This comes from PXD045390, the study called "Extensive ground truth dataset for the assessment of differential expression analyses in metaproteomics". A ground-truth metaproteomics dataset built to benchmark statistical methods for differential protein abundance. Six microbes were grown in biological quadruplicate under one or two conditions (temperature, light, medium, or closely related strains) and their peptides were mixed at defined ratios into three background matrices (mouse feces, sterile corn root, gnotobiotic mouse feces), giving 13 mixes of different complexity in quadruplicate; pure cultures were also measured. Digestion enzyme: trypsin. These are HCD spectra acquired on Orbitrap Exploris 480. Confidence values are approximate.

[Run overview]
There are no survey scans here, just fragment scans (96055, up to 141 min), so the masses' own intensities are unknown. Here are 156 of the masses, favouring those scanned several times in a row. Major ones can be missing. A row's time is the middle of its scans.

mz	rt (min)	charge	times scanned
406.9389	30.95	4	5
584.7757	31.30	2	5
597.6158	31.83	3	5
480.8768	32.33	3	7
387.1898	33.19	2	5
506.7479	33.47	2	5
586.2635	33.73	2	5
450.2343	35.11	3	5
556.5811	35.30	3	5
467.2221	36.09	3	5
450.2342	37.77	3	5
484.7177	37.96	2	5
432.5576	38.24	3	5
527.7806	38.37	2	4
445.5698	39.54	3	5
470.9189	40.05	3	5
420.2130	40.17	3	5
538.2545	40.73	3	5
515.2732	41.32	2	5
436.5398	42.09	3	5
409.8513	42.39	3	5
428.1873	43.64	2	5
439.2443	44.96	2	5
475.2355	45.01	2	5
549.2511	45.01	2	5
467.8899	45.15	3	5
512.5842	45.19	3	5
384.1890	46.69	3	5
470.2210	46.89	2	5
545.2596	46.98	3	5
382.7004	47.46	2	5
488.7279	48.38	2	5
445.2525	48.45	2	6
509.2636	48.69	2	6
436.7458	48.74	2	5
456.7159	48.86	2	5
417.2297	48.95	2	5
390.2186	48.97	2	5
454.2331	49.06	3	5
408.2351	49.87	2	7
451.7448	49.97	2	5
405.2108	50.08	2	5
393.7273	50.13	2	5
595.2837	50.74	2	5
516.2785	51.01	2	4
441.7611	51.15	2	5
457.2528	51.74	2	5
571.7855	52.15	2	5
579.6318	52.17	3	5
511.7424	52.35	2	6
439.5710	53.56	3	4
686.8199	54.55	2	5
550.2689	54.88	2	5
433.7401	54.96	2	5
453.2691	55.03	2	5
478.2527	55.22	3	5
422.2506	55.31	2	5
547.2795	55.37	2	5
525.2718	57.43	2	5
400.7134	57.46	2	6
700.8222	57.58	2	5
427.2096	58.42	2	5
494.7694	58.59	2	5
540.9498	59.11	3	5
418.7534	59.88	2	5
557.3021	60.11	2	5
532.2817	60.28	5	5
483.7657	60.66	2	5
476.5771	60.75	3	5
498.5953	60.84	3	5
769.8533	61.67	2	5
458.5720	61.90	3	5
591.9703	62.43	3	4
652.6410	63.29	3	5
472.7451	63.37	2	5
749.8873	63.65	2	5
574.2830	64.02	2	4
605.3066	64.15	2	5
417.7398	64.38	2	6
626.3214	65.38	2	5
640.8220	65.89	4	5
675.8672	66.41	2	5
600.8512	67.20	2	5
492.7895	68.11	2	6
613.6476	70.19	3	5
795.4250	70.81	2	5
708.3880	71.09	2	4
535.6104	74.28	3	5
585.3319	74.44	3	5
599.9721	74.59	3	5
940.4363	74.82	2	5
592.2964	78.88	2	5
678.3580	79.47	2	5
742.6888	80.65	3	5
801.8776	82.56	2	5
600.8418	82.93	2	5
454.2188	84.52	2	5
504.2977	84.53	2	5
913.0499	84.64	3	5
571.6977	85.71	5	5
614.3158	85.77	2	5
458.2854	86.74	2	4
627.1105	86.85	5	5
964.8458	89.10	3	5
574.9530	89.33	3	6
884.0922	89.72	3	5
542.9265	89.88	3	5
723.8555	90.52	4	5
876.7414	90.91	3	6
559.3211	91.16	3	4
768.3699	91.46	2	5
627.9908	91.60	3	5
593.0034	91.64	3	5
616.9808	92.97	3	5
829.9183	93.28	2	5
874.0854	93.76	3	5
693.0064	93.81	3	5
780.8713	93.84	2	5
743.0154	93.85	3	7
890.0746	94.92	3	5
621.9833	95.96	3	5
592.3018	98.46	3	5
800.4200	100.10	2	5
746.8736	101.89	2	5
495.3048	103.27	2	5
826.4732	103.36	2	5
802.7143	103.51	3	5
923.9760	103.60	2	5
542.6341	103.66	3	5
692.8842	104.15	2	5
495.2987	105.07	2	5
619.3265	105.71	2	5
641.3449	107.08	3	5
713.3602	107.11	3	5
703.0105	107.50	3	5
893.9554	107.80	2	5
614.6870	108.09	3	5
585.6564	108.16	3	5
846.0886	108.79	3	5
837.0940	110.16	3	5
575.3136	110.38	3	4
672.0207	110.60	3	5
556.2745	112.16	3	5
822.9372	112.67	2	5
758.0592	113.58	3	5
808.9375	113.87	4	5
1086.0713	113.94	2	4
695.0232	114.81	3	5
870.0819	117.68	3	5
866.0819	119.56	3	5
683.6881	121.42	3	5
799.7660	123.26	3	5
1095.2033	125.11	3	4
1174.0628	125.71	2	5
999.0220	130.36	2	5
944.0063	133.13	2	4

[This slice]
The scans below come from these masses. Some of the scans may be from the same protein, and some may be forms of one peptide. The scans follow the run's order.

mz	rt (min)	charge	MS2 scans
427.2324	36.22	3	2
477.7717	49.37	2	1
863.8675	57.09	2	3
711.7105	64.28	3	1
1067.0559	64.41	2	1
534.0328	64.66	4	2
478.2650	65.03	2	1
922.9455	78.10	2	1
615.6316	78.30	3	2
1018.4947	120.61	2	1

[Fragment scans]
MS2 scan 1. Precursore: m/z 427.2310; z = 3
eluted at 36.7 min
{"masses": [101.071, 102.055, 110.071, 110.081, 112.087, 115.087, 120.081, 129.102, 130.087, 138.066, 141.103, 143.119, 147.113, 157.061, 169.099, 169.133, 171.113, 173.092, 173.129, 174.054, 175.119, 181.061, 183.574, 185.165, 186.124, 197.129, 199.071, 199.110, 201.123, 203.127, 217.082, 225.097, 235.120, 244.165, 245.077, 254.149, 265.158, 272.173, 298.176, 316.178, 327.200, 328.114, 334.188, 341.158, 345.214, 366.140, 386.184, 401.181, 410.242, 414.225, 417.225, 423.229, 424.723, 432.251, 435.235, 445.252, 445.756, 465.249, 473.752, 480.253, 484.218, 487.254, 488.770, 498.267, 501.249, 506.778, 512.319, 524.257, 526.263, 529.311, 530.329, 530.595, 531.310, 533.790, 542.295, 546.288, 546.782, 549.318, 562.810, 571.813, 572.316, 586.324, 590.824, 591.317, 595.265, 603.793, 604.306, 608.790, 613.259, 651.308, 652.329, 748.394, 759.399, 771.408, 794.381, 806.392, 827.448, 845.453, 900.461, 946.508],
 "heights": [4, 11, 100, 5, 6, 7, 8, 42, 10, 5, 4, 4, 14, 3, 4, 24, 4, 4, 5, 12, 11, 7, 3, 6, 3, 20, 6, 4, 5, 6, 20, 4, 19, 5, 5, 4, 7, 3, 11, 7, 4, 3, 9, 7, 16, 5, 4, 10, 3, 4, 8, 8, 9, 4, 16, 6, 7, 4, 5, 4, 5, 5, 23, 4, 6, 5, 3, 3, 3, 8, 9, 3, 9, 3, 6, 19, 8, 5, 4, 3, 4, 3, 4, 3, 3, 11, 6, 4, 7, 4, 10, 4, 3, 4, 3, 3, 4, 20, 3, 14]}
Best candidate: GIYGGMLRSTPK (prob. 0.85); another sequence or form (prob. 0.15)
Source protein: Acetyltransferase (GNAT) domain family protein (DLJ82_6935, A0A2Z4YWG5, Rhizobium leguminosarum)
Peak identities: immonium R-NH3 112.09 | y1-H2O 129.10 | y1-NH3 130.09 | a2 143.12 | y1 147.11 | b2 171.11 | y2 244.17 | y9(3+) 316.18 | y3-H2O 327.20 | y3 345.21 | b8(2+) 424.72 | y4 432.25 | y8(2+) 445.25 | y9-NH3(2+) 465.25 | y9(2+) 473.75 | y10-H2O(2+) 546.29 | y10-NH3(2+) 546.78 | y9 946.51

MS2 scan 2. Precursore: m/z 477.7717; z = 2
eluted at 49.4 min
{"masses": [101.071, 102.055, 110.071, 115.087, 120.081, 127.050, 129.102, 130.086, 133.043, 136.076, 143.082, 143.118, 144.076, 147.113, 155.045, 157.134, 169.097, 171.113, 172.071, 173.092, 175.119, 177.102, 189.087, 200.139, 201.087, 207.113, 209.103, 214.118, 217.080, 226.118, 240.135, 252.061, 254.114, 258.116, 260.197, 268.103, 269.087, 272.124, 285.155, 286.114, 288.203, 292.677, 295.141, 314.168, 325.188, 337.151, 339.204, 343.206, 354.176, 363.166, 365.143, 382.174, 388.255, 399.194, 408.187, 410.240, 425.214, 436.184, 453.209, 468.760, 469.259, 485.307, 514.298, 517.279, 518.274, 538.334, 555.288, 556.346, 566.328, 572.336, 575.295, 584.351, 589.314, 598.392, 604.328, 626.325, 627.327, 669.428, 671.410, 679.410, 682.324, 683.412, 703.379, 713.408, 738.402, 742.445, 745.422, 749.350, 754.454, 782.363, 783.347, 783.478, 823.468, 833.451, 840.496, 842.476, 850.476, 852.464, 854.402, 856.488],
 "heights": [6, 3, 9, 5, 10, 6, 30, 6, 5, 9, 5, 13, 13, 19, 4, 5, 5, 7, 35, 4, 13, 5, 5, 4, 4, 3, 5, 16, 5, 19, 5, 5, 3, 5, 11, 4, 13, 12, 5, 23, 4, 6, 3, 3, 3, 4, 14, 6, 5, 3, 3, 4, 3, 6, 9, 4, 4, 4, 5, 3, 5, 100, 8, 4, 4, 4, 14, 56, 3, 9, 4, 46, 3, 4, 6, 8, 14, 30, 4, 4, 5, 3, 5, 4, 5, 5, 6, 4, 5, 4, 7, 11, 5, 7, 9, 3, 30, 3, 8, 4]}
Best candidate: NGNLAPQLK (prob. 0.99)
Source protein: Probable periplasmic binding protein of glycerol tranporter (pRL90080, Q1M8Q0, Rhizobium johnstonii)
Peak identities: immonium Q 101.07 | y1-H2O 129.10 | y1-NH3 130.09 | a2 144.08 | y1 147.11 | b2-NH3 155.05 | int AP 169.10 | b2 172.07 | int PQ 226.12 | y2 260.20 | b3-H2O 268.10 | b3-NH3 269.09 | b3 286.11 | int PQL 339.20 | b4-NH3 382.17 | y3 388.26 | b4 399.19 | int LAPQ 410.24 | b5-NH3 453.21 | parent-NH3(2+) 469.26 | y4 485.31 | y5 556.35 | y6 669.43 | y7 783.48 | y8-NH3 823.47 | y8 840.50
Probable second peptide in the scan: VNAVSAGPIK, charge 2, m/z 478.28; its peaks: b2 214.12 | b3 285.16 | y6 572.34 | y7 671.41 | y8 742.45 | y9 856.49

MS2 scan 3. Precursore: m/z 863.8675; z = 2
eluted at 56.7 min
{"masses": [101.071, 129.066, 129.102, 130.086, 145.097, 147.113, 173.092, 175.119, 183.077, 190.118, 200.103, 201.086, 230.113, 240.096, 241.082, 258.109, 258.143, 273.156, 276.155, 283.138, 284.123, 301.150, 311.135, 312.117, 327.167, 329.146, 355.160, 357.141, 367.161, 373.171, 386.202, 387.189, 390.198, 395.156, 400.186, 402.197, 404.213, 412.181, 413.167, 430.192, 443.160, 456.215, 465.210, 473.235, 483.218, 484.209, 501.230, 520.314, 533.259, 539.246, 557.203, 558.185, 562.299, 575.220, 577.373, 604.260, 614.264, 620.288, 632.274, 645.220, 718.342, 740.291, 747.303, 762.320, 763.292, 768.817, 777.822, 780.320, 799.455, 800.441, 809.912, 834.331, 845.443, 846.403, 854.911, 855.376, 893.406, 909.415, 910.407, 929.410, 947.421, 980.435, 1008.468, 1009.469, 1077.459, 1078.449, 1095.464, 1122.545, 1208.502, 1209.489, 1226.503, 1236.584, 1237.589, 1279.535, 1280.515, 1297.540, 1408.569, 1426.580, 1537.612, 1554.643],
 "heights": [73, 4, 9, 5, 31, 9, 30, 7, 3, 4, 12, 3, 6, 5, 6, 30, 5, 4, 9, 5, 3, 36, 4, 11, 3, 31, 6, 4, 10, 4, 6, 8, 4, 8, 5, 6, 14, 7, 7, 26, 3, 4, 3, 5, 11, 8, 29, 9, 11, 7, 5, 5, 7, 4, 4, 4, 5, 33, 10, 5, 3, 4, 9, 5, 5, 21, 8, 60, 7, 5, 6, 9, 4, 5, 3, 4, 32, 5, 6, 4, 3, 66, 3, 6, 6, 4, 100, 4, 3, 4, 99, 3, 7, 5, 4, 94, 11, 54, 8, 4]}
Best candidate: TAQEAMDSLC(+57.02)SEQEK (prob. 0.99)
Source protein: Probable periplasmic binding protein of glycerol tranporter (pRL90080, Q1M8Q0, Rhizobium johnstonii)
Peak identities: immonium Q 101.07 | y1-H2O 129.10 | y1-NH3 130.09 | a2 145.10 | y1 147.11 | b2 173.09 | int EA-H2O 183.08 | int AQ 200.10 | int EA 201.09 | int QE-CO 230.11 | int QE-H2O 240.10 | int QE 258.11 | y2-H2O 258.14 | a3 273.16 | y2 276.16 | b3-H2O 283.14 | b3-NH3 284.12 | b3 301.15 | int AQE-H2O 311.14 | int AQE 329.15 | y3-H2O 386.20 | y3-NH3 387.19 | int AQEA 400.19 | a4 402.20 | y3 404.21 | b4-H2O 412.18 | b4-NH3 413.17 | b4 430.19 | a5 473.24 | b5-H2O 483.22 | b5-NH3 484.21 | b5 501.23 | y4 533.26 | b6-H2O 614.26 | y5 620.29 | b6 632.27 | b7 747.30 | y6-NH3 763.29 | y13-H2O(2+) 768.82 | y13(2+) 777.82 | y6 780.32 | b8 834.33 | y7 893.41 | b9-H2O 929.41 | b9 947.42 | y8 980.44 | y9-H2O 1077.46 | y9 1095.46 | y10-H2O 1208.50 | y10 1226.50 | y11-H2O 1279.54 | y11-NH3 1280.52 | y11 1297.54 | y12-H2O 1408.57 | y12 1426.58 | y13-NH3 1537.61 | y13 1554.64

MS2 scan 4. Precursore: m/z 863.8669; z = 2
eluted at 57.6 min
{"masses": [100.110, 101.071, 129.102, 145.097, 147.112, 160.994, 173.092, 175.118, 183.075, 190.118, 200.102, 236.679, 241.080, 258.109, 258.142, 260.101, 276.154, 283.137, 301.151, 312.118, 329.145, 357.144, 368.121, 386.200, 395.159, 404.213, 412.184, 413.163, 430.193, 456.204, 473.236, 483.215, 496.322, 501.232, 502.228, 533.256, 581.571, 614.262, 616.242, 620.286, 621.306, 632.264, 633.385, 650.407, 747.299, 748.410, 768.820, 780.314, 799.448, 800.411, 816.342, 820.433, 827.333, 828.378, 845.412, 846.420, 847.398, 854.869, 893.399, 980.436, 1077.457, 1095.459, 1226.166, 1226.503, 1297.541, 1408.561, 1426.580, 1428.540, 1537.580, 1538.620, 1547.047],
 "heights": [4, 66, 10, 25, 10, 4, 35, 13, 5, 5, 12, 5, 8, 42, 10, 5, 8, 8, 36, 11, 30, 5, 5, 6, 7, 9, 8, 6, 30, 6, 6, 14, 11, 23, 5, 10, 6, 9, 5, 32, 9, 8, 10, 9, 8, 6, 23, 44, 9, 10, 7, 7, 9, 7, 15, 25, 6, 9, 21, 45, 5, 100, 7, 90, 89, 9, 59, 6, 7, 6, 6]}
Same precursor as scan 3. The peaks in common include scan 3's y5, y6, y7, y8, y9, y10, y11 and y12.
Best candidate: TAQEAMDSLC(+57.02)SEQEK (prob. 0.99)
Source protein: Probable periplasmic binding protein of glycerol tranporter (pRL90080, Q1M8Q0, Rhizobium johnstonii)
Peak identities: immonium Q 101.07 | y1-H2O 129.10 | a2 145.10 | y1 147.11 | b2 173.09 | int AQ 200.10 | int QE 258.11 | y2-H2O 258.14 | y2 276.15 | b3-H2O 283.14 | b3 301.15 | int AQE 329.15 | y3-H2O 386.20 | y3 404.21 | b4-H2O 412.18 | b4-NH3 413.16 | b4 430.19 | a5 473.24 | b5-H2O 483.22 | b5 501.23 | y4 533.26 | b6-H2O 614.26 | y5 620.29 | b6 632.26 | b7 747.30 | y13-H2O(2+) 768.82 | y6 780.31 | parent-H2O(2+) 854.87 | y7 893.40 | y8 980.44 | y9-H2O 1077.46 | y9 1095.46 | y10 1226.50 | y11 1297.54 | y12-H2O 1408.56 | y12 1426.58

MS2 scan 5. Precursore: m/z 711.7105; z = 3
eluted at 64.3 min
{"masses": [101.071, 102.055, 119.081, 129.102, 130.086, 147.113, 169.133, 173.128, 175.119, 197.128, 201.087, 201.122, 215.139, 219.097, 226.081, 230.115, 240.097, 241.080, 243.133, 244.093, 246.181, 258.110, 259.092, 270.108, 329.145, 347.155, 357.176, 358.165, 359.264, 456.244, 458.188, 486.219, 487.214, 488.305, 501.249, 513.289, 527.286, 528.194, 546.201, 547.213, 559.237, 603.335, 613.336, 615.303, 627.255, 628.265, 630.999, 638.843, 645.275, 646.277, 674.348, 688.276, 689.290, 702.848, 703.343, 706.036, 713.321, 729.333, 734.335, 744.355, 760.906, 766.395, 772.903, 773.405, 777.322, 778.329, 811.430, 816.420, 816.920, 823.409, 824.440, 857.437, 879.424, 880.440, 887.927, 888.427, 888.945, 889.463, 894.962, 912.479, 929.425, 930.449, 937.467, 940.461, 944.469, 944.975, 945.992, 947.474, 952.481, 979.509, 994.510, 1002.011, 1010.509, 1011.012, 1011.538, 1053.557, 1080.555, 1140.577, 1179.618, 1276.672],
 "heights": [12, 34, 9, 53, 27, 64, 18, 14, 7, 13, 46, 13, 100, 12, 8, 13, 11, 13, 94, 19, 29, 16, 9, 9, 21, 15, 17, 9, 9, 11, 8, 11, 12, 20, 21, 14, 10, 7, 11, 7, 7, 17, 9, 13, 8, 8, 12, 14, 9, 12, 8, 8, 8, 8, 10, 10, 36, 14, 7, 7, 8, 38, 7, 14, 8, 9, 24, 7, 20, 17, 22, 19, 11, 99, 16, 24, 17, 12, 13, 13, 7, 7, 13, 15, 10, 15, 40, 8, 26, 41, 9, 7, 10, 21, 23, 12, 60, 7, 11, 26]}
Best candidate: IENEKDKPVTVNYDELVK (prob. 0.99)
Source protein: Probable periplasmic binding protein of glycerol tranporter (pRL90080, Q1M8Q0, Rhizobium johnstonii)
Peak identities: immonium E 102.06 | y1-H2O 129.10 | y1-NH3 130.09 | y1 147.11 | int PV-CO 169.13 | int VT-CO 173.13 | int PV 197.13 | int VT 201.12 | a2 215.14 | int EN-H2O 226.08 | b2 243.13 | int EN 244.09 | y2 246.18 | b3 357.18 | y3 359.26 | b4 486.22 | int NEKD 487.21 | y4 488.31 | b9(2+) 527.29 | y5 603.34 | y16(3+) 631.00 | y11(2+) 638.84 | int PVTVNY 674.35 | parent-NH3(3+) 706.04 | b6 729.33 | y6 766.40 | b14(2+) 823.41 | b7 857.44 | y7 880.44 | b15(2+) 887.93 | b15(2+) 13C 888.43 | b8-NH3 937.47 | b16(2+) 944.47 | b16(2+) 13C 944.98 | y16(2+) 945.99 | y8 979.51 | y17(2+) 1010.51 | y17(2+) 13C 1011.01 | b9 1053.56 | y9 1080.56 | y10 1179.62 | y11 1276.67
Probable second peptide in the scan: GTEEEVTEAEQEA, charge 2, m/z 711.30; its peaks: y2 219.10 | y3 347.16 | b5 546.20 | b6 645.28 | y7 777.32

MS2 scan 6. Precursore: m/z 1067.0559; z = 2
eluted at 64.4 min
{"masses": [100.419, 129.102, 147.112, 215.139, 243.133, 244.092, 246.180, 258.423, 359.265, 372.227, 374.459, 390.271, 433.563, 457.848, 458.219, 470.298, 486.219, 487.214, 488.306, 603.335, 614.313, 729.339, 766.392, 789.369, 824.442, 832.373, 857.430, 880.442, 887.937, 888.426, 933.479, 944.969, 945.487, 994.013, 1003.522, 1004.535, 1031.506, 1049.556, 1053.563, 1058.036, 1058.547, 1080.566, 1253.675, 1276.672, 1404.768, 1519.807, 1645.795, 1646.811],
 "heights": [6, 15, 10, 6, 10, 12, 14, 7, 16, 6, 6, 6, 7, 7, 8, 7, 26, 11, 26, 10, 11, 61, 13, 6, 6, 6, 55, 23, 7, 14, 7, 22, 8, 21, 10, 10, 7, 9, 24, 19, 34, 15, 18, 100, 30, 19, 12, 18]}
Same neutral mass as scan 5, at another charge and at about the same time. Shared peaks include scan 5's y2, y3, y4, y5, y6, y7, y9 and y11.
Best candidate: IENEKDKPVTVNYDELVK (prob. 0.99)
Source protein: Probable periplasmic binding protein of glycerol tranporter (pRL90080, Q1M8Q0, Rhizobium johnstonii)
Peak identities: y1-H2O 129.10 | y1 147.11 | a2 215.14 | b2 243.13 | int EN 244.09 | y2 246.18 | y3 359.27 | y4-H2O 470.30 | b4 486.22 | int NEKD 487.21 | y4 488.31 | y5 603.34 | b5 614.31 | b6 729.34 | y6 766.39 | y14(2+) 824.44 | b7 857.43 | y7 880.44 | b15(2+) 887.94 | b17(2+) 994.01 | b9 1053.56 | parent-H2O(2+) 1058.04 | parent-NH3(2+) 1058.55 | y9 1080.57 | b11 1253.68 | y11 1276.67 | y12 1404.77 | y13 1519.81 | b14 1645.80 | b14 13C 1646.81

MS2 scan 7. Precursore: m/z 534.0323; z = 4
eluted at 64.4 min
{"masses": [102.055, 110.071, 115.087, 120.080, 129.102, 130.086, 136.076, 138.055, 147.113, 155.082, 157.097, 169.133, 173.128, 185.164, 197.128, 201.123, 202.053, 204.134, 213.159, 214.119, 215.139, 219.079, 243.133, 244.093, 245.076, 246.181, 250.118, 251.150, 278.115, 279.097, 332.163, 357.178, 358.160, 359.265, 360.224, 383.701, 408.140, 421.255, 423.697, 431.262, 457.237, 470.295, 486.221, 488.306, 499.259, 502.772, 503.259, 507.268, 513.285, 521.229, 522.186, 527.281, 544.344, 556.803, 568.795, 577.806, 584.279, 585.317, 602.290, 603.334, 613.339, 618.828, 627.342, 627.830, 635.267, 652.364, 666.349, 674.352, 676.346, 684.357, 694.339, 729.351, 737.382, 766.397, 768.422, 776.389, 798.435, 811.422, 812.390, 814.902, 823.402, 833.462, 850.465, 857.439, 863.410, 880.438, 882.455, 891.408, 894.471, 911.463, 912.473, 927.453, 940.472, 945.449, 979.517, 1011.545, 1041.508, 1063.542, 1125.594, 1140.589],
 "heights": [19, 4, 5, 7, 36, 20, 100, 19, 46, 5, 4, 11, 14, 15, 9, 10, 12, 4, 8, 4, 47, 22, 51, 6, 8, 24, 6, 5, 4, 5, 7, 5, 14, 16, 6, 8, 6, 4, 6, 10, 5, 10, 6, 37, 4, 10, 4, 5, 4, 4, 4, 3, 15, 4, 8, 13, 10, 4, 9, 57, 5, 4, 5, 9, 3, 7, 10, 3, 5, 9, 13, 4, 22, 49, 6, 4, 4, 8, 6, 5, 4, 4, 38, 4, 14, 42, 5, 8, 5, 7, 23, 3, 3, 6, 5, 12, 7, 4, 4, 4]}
Same neutral mass as scan 6, at another charge and at about the same time. The peaks in common include that scan's b7, y1, y2, y3, y4, y5, y6 and y7.
Best candidate: IENEKDKPVTVNYDELVK (prob. 0.99)
Source protein: Probable periplasmic binding protein of glycerol tranporter (pRL90080, Q1M8Q0, Rhizobium johnstonii)
Peak identities: immonium E 102.06 | y1-H2O 129.10 | y1-NH3 130.09 | immonium Y 136.08 | y1 147.11 | int PV-CO 169.13 | int VT-CO 173.13 | int LV-CO 185.16 | int PV 197.13 | int VT 201.12 | int LV 213.16 | int VN 214.12 | a2 215.14 | b2 243.13 | int EN 244.09 | int DE 245.08 | y2 246.18 | int NY-CO 250.12 | int NY 278.12 | int YD 279.10 | b3 357.18 | int DEL 358.16 | y3 359.27 | y6(2+) 383.70 | int YDE 408.14 | y4-H2O 470.30 | b4 486.22 | y4 488.31 | y13(3+) 507.27 | int NYDE 522.19 | b9(2+) 527.28 | b10-H2O(2+) 568.80 | b10(2+) 577.81 | y5-H2O 585.32 | y5 603.33 | b11-NH3(2+) 618.83 | b11(2+) 627.34 | int PVTVNY 674.35 | b12(2+) 684.36 | b6 729.35 | y6 766.40 | b14-NH3(2+) 814.90 | b14(2+) 823.40 | b7 857.44 | y7-NH3 863.41 | y7 880.44 | y8 979.52 | y9-NH3 1063.54
Probable second peptide in the scan: LKTEQEDTILAGVGK, charge 3, m/z 534.63; its peaks: y2 204.13 | y4 360.22 | y5 431.26 | y6 544.34 | b8 945.45

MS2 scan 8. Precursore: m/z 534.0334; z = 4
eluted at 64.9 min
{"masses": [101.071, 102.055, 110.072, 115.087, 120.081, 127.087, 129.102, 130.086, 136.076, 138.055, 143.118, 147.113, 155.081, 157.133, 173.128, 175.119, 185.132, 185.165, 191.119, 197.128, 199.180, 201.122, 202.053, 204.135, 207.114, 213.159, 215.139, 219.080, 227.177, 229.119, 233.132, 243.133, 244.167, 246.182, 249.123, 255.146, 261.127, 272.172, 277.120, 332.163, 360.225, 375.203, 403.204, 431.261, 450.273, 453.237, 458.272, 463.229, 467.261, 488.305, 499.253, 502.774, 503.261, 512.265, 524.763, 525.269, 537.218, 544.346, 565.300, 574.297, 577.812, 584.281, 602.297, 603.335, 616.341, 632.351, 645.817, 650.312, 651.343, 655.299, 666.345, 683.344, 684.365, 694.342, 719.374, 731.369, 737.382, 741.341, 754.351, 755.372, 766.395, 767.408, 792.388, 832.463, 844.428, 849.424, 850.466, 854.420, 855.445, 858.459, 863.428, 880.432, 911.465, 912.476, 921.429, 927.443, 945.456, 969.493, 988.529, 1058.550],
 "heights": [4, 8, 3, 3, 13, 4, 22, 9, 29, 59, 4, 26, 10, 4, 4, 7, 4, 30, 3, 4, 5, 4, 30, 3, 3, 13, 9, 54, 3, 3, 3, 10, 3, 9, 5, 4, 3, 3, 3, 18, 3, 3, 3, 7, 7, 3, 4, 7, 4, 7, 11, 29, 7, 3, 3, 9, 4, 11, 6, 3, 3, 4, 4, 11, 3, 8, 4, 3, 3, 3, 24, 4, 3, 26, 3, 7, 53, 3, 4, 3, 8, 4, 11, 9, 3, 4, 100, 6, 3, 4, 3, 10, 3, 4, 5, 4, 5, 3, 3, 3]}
Same precursor as scan 7 and at about the same time. The peaks in common include scan 7's b10(2+), b12(2+), y1, y2, y4, y5, y6 and y7.
Best candidate: IENEKDKPVTVNYDELVK (prob. 0.90)
Source protein: Probable periplasmic binding protein of glycerol tranporter (pRL90080, Q1M8Q0, Rhizobium johnstonii)
Peak identities: immonium E 102.06 | y1-H2O 129.10 | y1-NH3 130.09 | immonium Y 136.08 | y1 147.11 | a2 215.14 | b2 243.13 | y2 246.18 | y4 488.31 | b10(2+) 577.81 | y5 603.34 | b12(2+) 684.37 | y6 766.40 | y7-NH3 863.43 | y7 880.43
Probable second peptide in the scan: AM(+15.99)LATDGFVK, charge 2, m/z 534.77; its peaks: b2 219.08 | b3 332.16 | b4 403.20 | y4 450.27 | y5 565.30 | y6 666.35 | y7 737.38 | y8 850.47

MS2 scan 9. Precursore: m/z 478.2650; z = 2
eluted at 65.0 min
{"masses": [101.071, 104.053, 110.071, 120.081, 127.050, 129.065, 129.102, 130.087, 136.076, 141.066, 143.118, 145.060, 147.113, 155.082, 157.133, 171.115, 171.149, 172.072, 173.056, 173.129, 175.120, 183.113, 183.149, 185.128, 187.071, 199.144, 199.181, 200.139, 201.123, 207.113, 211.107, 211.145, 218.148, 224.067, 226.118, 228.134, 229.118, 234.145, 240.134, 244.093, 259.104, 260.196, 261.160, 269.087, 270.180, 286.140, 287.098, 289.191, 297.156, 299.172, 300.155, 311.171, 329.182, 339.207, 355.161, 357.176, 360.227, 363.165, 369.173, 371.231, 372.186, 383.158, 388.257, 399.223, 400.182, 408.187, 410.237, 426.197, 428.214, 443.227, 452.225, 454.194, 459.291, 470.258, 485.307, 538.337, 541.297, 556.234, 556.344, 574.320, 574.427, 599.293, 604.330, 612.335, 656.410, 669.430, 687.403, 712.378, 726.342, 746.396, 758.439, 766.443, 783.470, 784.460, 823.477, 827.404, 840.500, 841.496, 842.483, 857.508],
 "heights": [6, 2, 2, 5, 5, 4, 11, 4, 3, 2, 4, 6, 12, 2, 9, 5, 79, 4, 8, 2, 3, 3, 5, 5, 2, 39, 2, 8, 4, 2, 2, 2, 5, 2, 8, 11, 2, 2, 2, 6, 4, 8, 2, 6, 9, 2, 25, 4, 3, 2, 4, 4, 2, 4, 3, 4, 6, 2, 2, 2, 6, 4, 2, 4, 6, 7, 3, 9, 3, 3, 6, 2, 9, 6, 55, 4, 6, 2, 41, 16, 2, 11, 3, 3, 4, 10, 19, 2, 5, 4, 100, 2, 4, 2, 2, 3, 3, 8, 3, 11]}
Relative to scan 2, the neutral mass is about 0.99 Da heavier. Shared peaks include scan 2's y1, y2, y3, y4, y5, y6, y7 and y8. Moved by the same mass: that scan's b2 to 173.06, b3 to 287.10, b4 to 400.18.
Best candidate: N(+0.98)GNLAPQLK (prob. 0.98)
Source protein: Probable periplasmic binding protein of glycerol tranporter (pRL90080, Q1M8Q0, Rhizobium johnstonii)
Peak identities: immonium Q 101.07 | y1-H2O 129.10 | y1-NH3 130.09 | a2 145.06 | y1 147.11 | b2 173.06 | a3 259.10 | y2 260.20 | b3-H2O 269.09 | b3 287.10 | int APQ 297.16 | int NLA 299.17 | y3-NH3 371.23 | a4 372.19 | b4-NH3 383.16 | y3 388.26 | b4 400.18 | int LAPQ 410.24 | b5-NH3 454.19 | y4 485.31 | y5 556.34 | y6 669.43 | y7-NH3 766.44 | y7 783.47 | y8 840.50

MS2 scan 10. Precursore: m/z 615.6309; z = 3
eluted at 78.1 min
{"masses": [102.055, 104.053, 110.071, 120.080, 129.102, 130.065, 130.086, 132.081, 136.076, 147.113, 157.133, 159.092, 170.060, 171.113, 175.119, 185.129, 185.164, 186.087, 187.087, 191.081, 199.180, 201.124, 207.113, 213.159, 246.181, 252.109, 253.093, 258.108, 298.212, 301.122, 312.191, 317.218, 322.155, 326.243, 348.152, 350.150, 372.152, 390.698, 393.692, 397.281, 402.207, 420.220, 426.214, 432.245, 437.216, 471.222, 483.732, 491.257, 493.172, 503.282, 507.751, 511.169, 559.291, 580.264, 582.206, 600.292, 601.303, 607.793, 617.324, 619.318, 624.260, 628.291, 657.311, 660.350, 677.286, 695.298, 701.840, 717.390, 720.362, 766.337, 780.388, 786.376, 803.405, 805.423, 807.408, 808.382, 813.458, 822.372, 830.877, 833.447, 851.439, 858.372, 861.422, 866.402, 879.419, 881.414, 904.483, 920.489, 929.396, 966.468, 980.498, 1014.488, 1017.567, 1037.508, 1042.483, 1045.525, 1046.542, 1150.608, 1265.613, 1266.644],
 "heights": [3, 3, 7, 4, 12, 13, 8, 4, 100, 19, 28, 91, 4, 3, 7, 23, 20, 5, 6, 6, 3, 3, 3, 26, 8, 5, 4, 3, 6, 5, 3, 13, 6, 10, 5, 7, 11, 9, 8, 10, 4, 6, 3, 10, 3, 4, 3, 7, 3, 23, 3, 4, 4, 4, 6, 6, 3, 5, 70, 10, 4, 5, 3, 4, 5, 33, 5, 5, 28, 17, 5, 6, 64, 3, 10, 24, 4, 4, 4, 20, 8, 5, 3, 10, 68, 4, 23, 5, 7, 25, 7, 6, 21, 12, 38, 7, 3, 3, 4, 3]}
Best candidate: LAEEHDLAYWNADAVK (prob. 0.99)
Source protein: Probable periplasmic binding protein of glycerol tranporter (pRL90080, Q1M8Q0, Rhizobium johnstonii)
Peak identities: immonium E 102.06 | immonium H 110.07 | y1-H2O 129.10 | y1-NH3 130.09 | immonium Y 136.08 | y1 147.11 | a2 157.13 | immonium W 159.09 | int AV 171.11 | b2 185.13 | int NA 186.09 | y2 246.18 | int HD 253.09 | int ADA 258.11 | y3 317.22 | int YW-CO 322.16 | b6(2+) 348.15 | int YW 350.15 | int NADA 372.15 | y7-NH3(2+) 393.69 | y7(2+) 402.21 | y4 432.25 | int HDLA 437.22 | y8(2+) 483.73 | y5 503.28 | y6-NH3 600.29 | y6 617.32 | b6-H2O 677.29 | b6 695.30 | y12(2+) 701.84 | a7 780.39 | y7-NH3 786.38 | y7 803.41 | b7 808.38 | y14-NH3(2+) 822.37 | y14(2+) 830.88 | y15(2+) 866.40 | b8 879.42 | y8 966.47 | a9 1014.49 | y9 1037.51 | b9 1042.48 | y11 1265.61
Probable second peptide in the scan: VLLALTQAGTSR, charge 2, m/z 615.36; its peaks: y1 175.12 | b2 213.16 | b3 326.24 | b4 397.28 | y4 420.22 | y5 491.26 | y6 619.32 | y7 720.36 | y8 833.45 | y9 904.48 | y10 1017.57

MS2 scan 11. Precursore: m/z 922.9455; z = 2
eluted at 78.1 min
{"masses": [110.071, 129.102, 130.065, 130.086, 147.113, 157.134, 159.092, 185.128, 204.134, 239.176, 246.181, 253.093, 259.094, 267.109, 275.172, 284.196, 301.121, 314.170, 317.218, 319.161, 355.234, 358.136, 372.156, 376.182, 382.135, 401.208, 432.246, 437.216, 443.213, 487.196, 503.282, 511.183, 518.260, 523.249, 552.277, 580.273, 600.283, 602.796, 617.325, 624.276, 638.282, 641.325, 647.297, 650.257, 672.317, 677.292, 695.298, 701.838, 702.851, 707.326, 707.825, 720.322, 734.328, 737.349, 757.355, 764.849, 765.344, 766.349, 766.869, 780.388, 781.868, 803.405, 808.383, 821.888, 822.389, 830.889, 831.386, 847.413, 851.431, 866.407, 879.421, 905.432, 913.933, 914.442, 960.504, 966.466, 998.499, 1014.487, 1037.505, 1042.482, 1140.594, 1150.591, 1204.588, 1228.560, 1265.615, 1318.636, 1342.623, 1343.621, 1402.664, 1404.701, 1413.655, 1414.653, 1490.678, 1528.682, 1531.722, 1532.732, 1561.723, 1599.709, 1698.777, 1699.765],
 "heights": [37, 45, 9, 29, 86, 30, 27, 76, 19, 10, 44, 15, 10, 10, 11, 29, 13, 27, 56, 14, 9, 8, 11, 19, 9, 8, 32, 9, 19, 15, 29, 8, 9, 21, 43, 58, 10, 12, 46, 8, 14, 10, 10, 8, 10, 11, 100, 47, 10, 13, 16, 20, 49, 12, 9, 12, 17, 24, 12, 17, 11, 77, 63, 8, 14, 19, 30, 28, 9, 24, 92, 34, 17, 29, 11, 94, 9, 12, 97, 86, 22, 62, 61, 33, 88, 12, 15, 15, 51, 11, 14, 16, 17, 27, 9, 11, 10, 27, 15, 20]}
The same neutral mass as scan 10, at another charge and at about the same time. Shared peaks include scan 10's y6, y7, y8, y9, y11, y12(2+), y14(2+) and y15(2+).
Best candidate: LAEEHDLAYWNADAVK (prob. 0.99)
Source protein: Probable periplasmic binding protein of glycerol tranporter (pRL90080, Q1M8Q0, Rhizobium johnstonii)
Peak identities: immonium H 110.07 | y1-H2O 129.10 | y1-NH3 130.09 | y1 147.11 | a2 157.13 | immonium W 159.09 | b2 185.13 | y2 246.18 | int HD 253.09 | int EE 259.09 | int EH 267.11 | b3 314.17 | y3 317.22 | int EHD 382.14 | y4 432.25 | int HDLA 437.22 | b4 443.21 | int WNAD 487.20 | y5 503.28 | a5 552.28 | b5 580.27 | y6 617.33 | b6-H2O 677.29 | b6 695.30 | y12(2+) 701.84 | b12(2+) 707.33 | b12(2+) 13C 707.83 | y13-H2O(2+) 757.36 | a7 780.39 | y7 803.41 | b7 808.38 | y14(2+) 830.89 | y14(2+) 13C 831.39 | a8 851.43 | y15(2+) 866.41 | b8 879.42 | parent-H2O(2+) 913.93 | parent-H2O(2+) 13C 914.44 | y8 966.47 | a9 1014.49 | y9 1037.51 | b9 1042.48 | y10 1150.59 | b10 1228.56 | y11 1265.62 | y12 1402.66 | b12 1413.66 | b12 13C 1414.65 | b13 1528.68 | y13 1531.72 | y13 13C 1532.73 | b14 1599.71 | b15 1698.78
Probable second peptide in the scan: LAVAGDNPM(+15.99)LLSEQDAGK, charge 2, m/z 922.96; its peaks: y2 204.13 | y3 275.17 | b3 284.20 | b4 355.23 | y5 518.26 | b7 641.33 | y6 647.30 | y7 734.33 | y8 847.41 | y9 960.50 | b10 998.50 | y11 1204.59 | y12 1318.64 | y14 1490.68 | y15 1561.72

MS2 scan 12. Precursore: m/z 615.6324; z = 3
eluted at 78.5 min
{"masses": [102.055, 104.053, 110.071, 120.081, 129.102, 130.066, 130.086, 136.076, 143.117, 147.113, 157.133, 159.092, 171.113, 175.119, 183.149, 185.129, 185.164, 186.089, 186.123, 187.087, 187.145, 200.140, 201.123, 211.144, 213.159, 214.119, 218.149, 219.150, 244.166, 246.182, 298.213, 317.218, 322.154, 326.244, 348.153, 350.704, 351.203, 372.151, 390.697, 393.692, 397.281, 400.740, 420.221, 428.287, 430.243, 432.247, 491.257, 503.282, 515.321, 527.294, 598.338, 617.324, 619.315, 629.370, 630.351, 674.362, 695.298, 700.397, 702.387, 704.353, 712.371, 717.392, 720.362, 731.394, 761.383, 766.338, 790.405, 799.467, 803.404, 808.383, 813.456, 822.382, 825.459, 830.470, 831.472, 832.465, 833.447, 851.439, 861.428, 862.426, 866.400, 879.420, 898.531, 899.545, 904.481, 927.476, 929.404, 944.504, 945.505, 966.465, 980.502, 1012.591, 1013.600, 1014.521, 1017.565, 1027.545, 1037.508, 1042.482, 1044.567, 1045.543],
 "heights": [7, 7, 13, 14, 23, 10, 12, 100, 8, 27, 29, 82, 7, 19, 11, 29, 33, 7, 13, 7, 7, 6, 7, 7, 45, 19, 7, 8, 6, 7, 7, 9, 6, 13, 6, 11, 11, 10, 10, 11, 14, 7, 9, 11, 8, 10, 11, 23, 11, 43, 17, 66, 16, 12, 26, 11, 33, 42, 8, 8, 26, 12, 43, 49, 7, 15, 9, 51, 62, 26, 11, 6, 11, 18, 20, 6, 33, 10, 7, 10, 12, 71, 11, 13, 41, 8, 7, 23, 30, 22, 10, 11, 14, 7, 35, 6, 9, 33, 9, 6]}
The same neutral mass as scan 11, in a different charge state and at about the same time. Recurring here: scan 11's y3, y4, y5, y6, y7, y8, y9 and y15(2+).
Best candidate: LAEEHDLAYWNADAVK (prob. 0.99)
Source protein: Probable periplasmic binding protein of glycerol tranporter (pRL90080, Q1M8Q0, Rhizobium johnstonii)
Peak identities: immonium E 102.06 | immonium H 110.07 | y1-H2O 129.10 | y1-NH3 130.09 | immonium Y 136.08 | y1 147.11 | a2 157.13 | immonium W 159.09 | b2 185.13 | y2 246.18 | y3 317.22 | b6(2+) 348.15 | int NADA 372.15 | y7-NH3(2+) 393.69 | y4 432.25 | y5 503.28 | y6 617.32 | b6 695.30 | y7 803.40 | b7 808.38 | y15(2+) 866.40 | b8 879.42 | y8 966.47 | y9 1037.51 | b9 1042.48
Probable second peptide in the scan: VLLALTQAGTSR, charge 2, m/z 615.36; its peaks: y1 175.12 | b2 213.16 | b3 326.24 | b4 397.28 | y4 420.22 | y5 491.26 | y6 619.32 | y7 720.36 | y8 833.45 | y9 904.48 | y10 1017.57

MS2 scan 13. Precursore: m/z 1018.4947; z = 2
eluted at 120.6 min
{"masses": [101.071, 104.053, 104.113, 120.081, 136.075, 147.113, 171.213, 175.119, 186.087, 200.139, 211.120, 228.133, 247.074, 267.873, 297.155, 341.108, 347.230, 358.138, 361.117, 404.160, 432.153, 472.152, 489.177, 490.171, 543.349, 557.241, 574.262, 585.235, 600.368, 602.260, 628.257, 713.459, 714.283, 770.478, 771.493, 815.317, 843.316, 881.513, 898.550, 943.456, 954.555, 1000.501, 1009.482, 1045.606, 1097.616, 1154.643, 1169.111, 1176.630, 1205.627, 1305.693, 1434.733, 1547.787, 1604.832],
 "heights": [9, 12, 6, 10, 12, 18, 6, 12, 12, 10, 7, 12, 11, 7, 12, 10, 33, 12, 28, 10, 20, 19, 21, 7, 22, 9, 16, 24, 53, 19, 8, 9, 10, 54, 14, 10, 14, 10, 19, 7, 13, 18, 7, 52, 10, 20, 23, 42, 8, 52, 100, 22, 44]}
Best candidate: MDNAGIEEMFQGLGPVTVK (prob. 0.99)
Source protein: TfoX family protein (RL2596, Q1MG39, Rhizobium johnstonii)
Peak identities: immonium Q 101.07 | immonium M 104.05 | immonium F 120.08 | y1 147.11 | int NA 186.09 | int GLG 228.13 | b2 247.07 | y3 347.23 | int DNAG 358.14 | b3 361.12 | a4 404.16 | b4 432.15 | b5-NH3 472.15 | b5 489.18 | y5 543.35 | a6 574.26 | b6-NH3 585.24 | y6 600.37 | b6 602.26 | y7 713.46 | b7-NH3 714.28 | y8 770.48 | b8-NH3 843.32 | y9-NH3 881.51 | y9 898.55 | parent-H2O(2+) 1009.48 | y10 1045.61 | y11 1176.63 | y12 1305.69 | y13 1434.73 | y14 1547.79 | y15 1604.83

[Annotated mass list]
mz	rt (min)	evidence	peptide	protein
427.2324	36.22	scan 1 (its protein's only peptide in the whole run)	GIYGGMLRSTPK	Acetyltransferase (GNAT) domain family protein (A0A2Z4YWG5) (rests on one peptide)
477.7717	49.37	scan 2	NGNLAPQLK	Probable periplasmic binding protein of glycerol tranporter (Q1M8Q0)
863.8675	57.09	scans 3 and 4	TAQEAMDSLC(+57.02)SEQEK	Probable periplasmic binding protein of glycerol tranporter (Q1M8Q0)
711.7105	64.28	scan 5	IENEKDKPVTVNYDELVK	Probable periplasmic binding protein of glycerol tranporter (Q1M8Q0)
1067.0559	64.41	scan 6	IENEKDKPVTVNYDELVK	Probable periplasmic binding protein of glycerol tranporter (Q1M8Q0)
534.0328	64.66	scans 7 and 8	IENEKDKPVTVNYDELVK	Probable periplasmic binding protein of glycerol tranporter (Q1M8Q0)
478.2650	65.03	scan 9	N(+0.98)GNLAPQLK	Probable periplasmic binding protein of glycerol tranporter (Q1M8Q0)
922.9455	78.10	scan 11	LAEEHDLAYWNADAVK	Probable periplasmic binding protein of glycerol tranporter (Q1M8Q0)
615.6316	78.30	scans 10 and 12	LAEEHDLAYWNADAVK	Probable periplasmic binding protein of glycerol tranporter (Q1M8Q0)
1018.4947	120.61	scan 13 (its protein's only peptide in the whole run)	MDNAGIEEMFQGLGPVTVK	TfoX family protein (Q1MG39) (rests on one peptide)

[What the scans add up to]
- Scans 2, 3, 4, 5, 6, 7, 8, 9, 10, 11 and 12: 4 peptides of Probable periplasmic binding protein of glycerol tranporter (pRL90080, Q1M8Q0, Rhizobium johnstonii). These scans cover residues 495-509 and 527-569 of its 574 residues.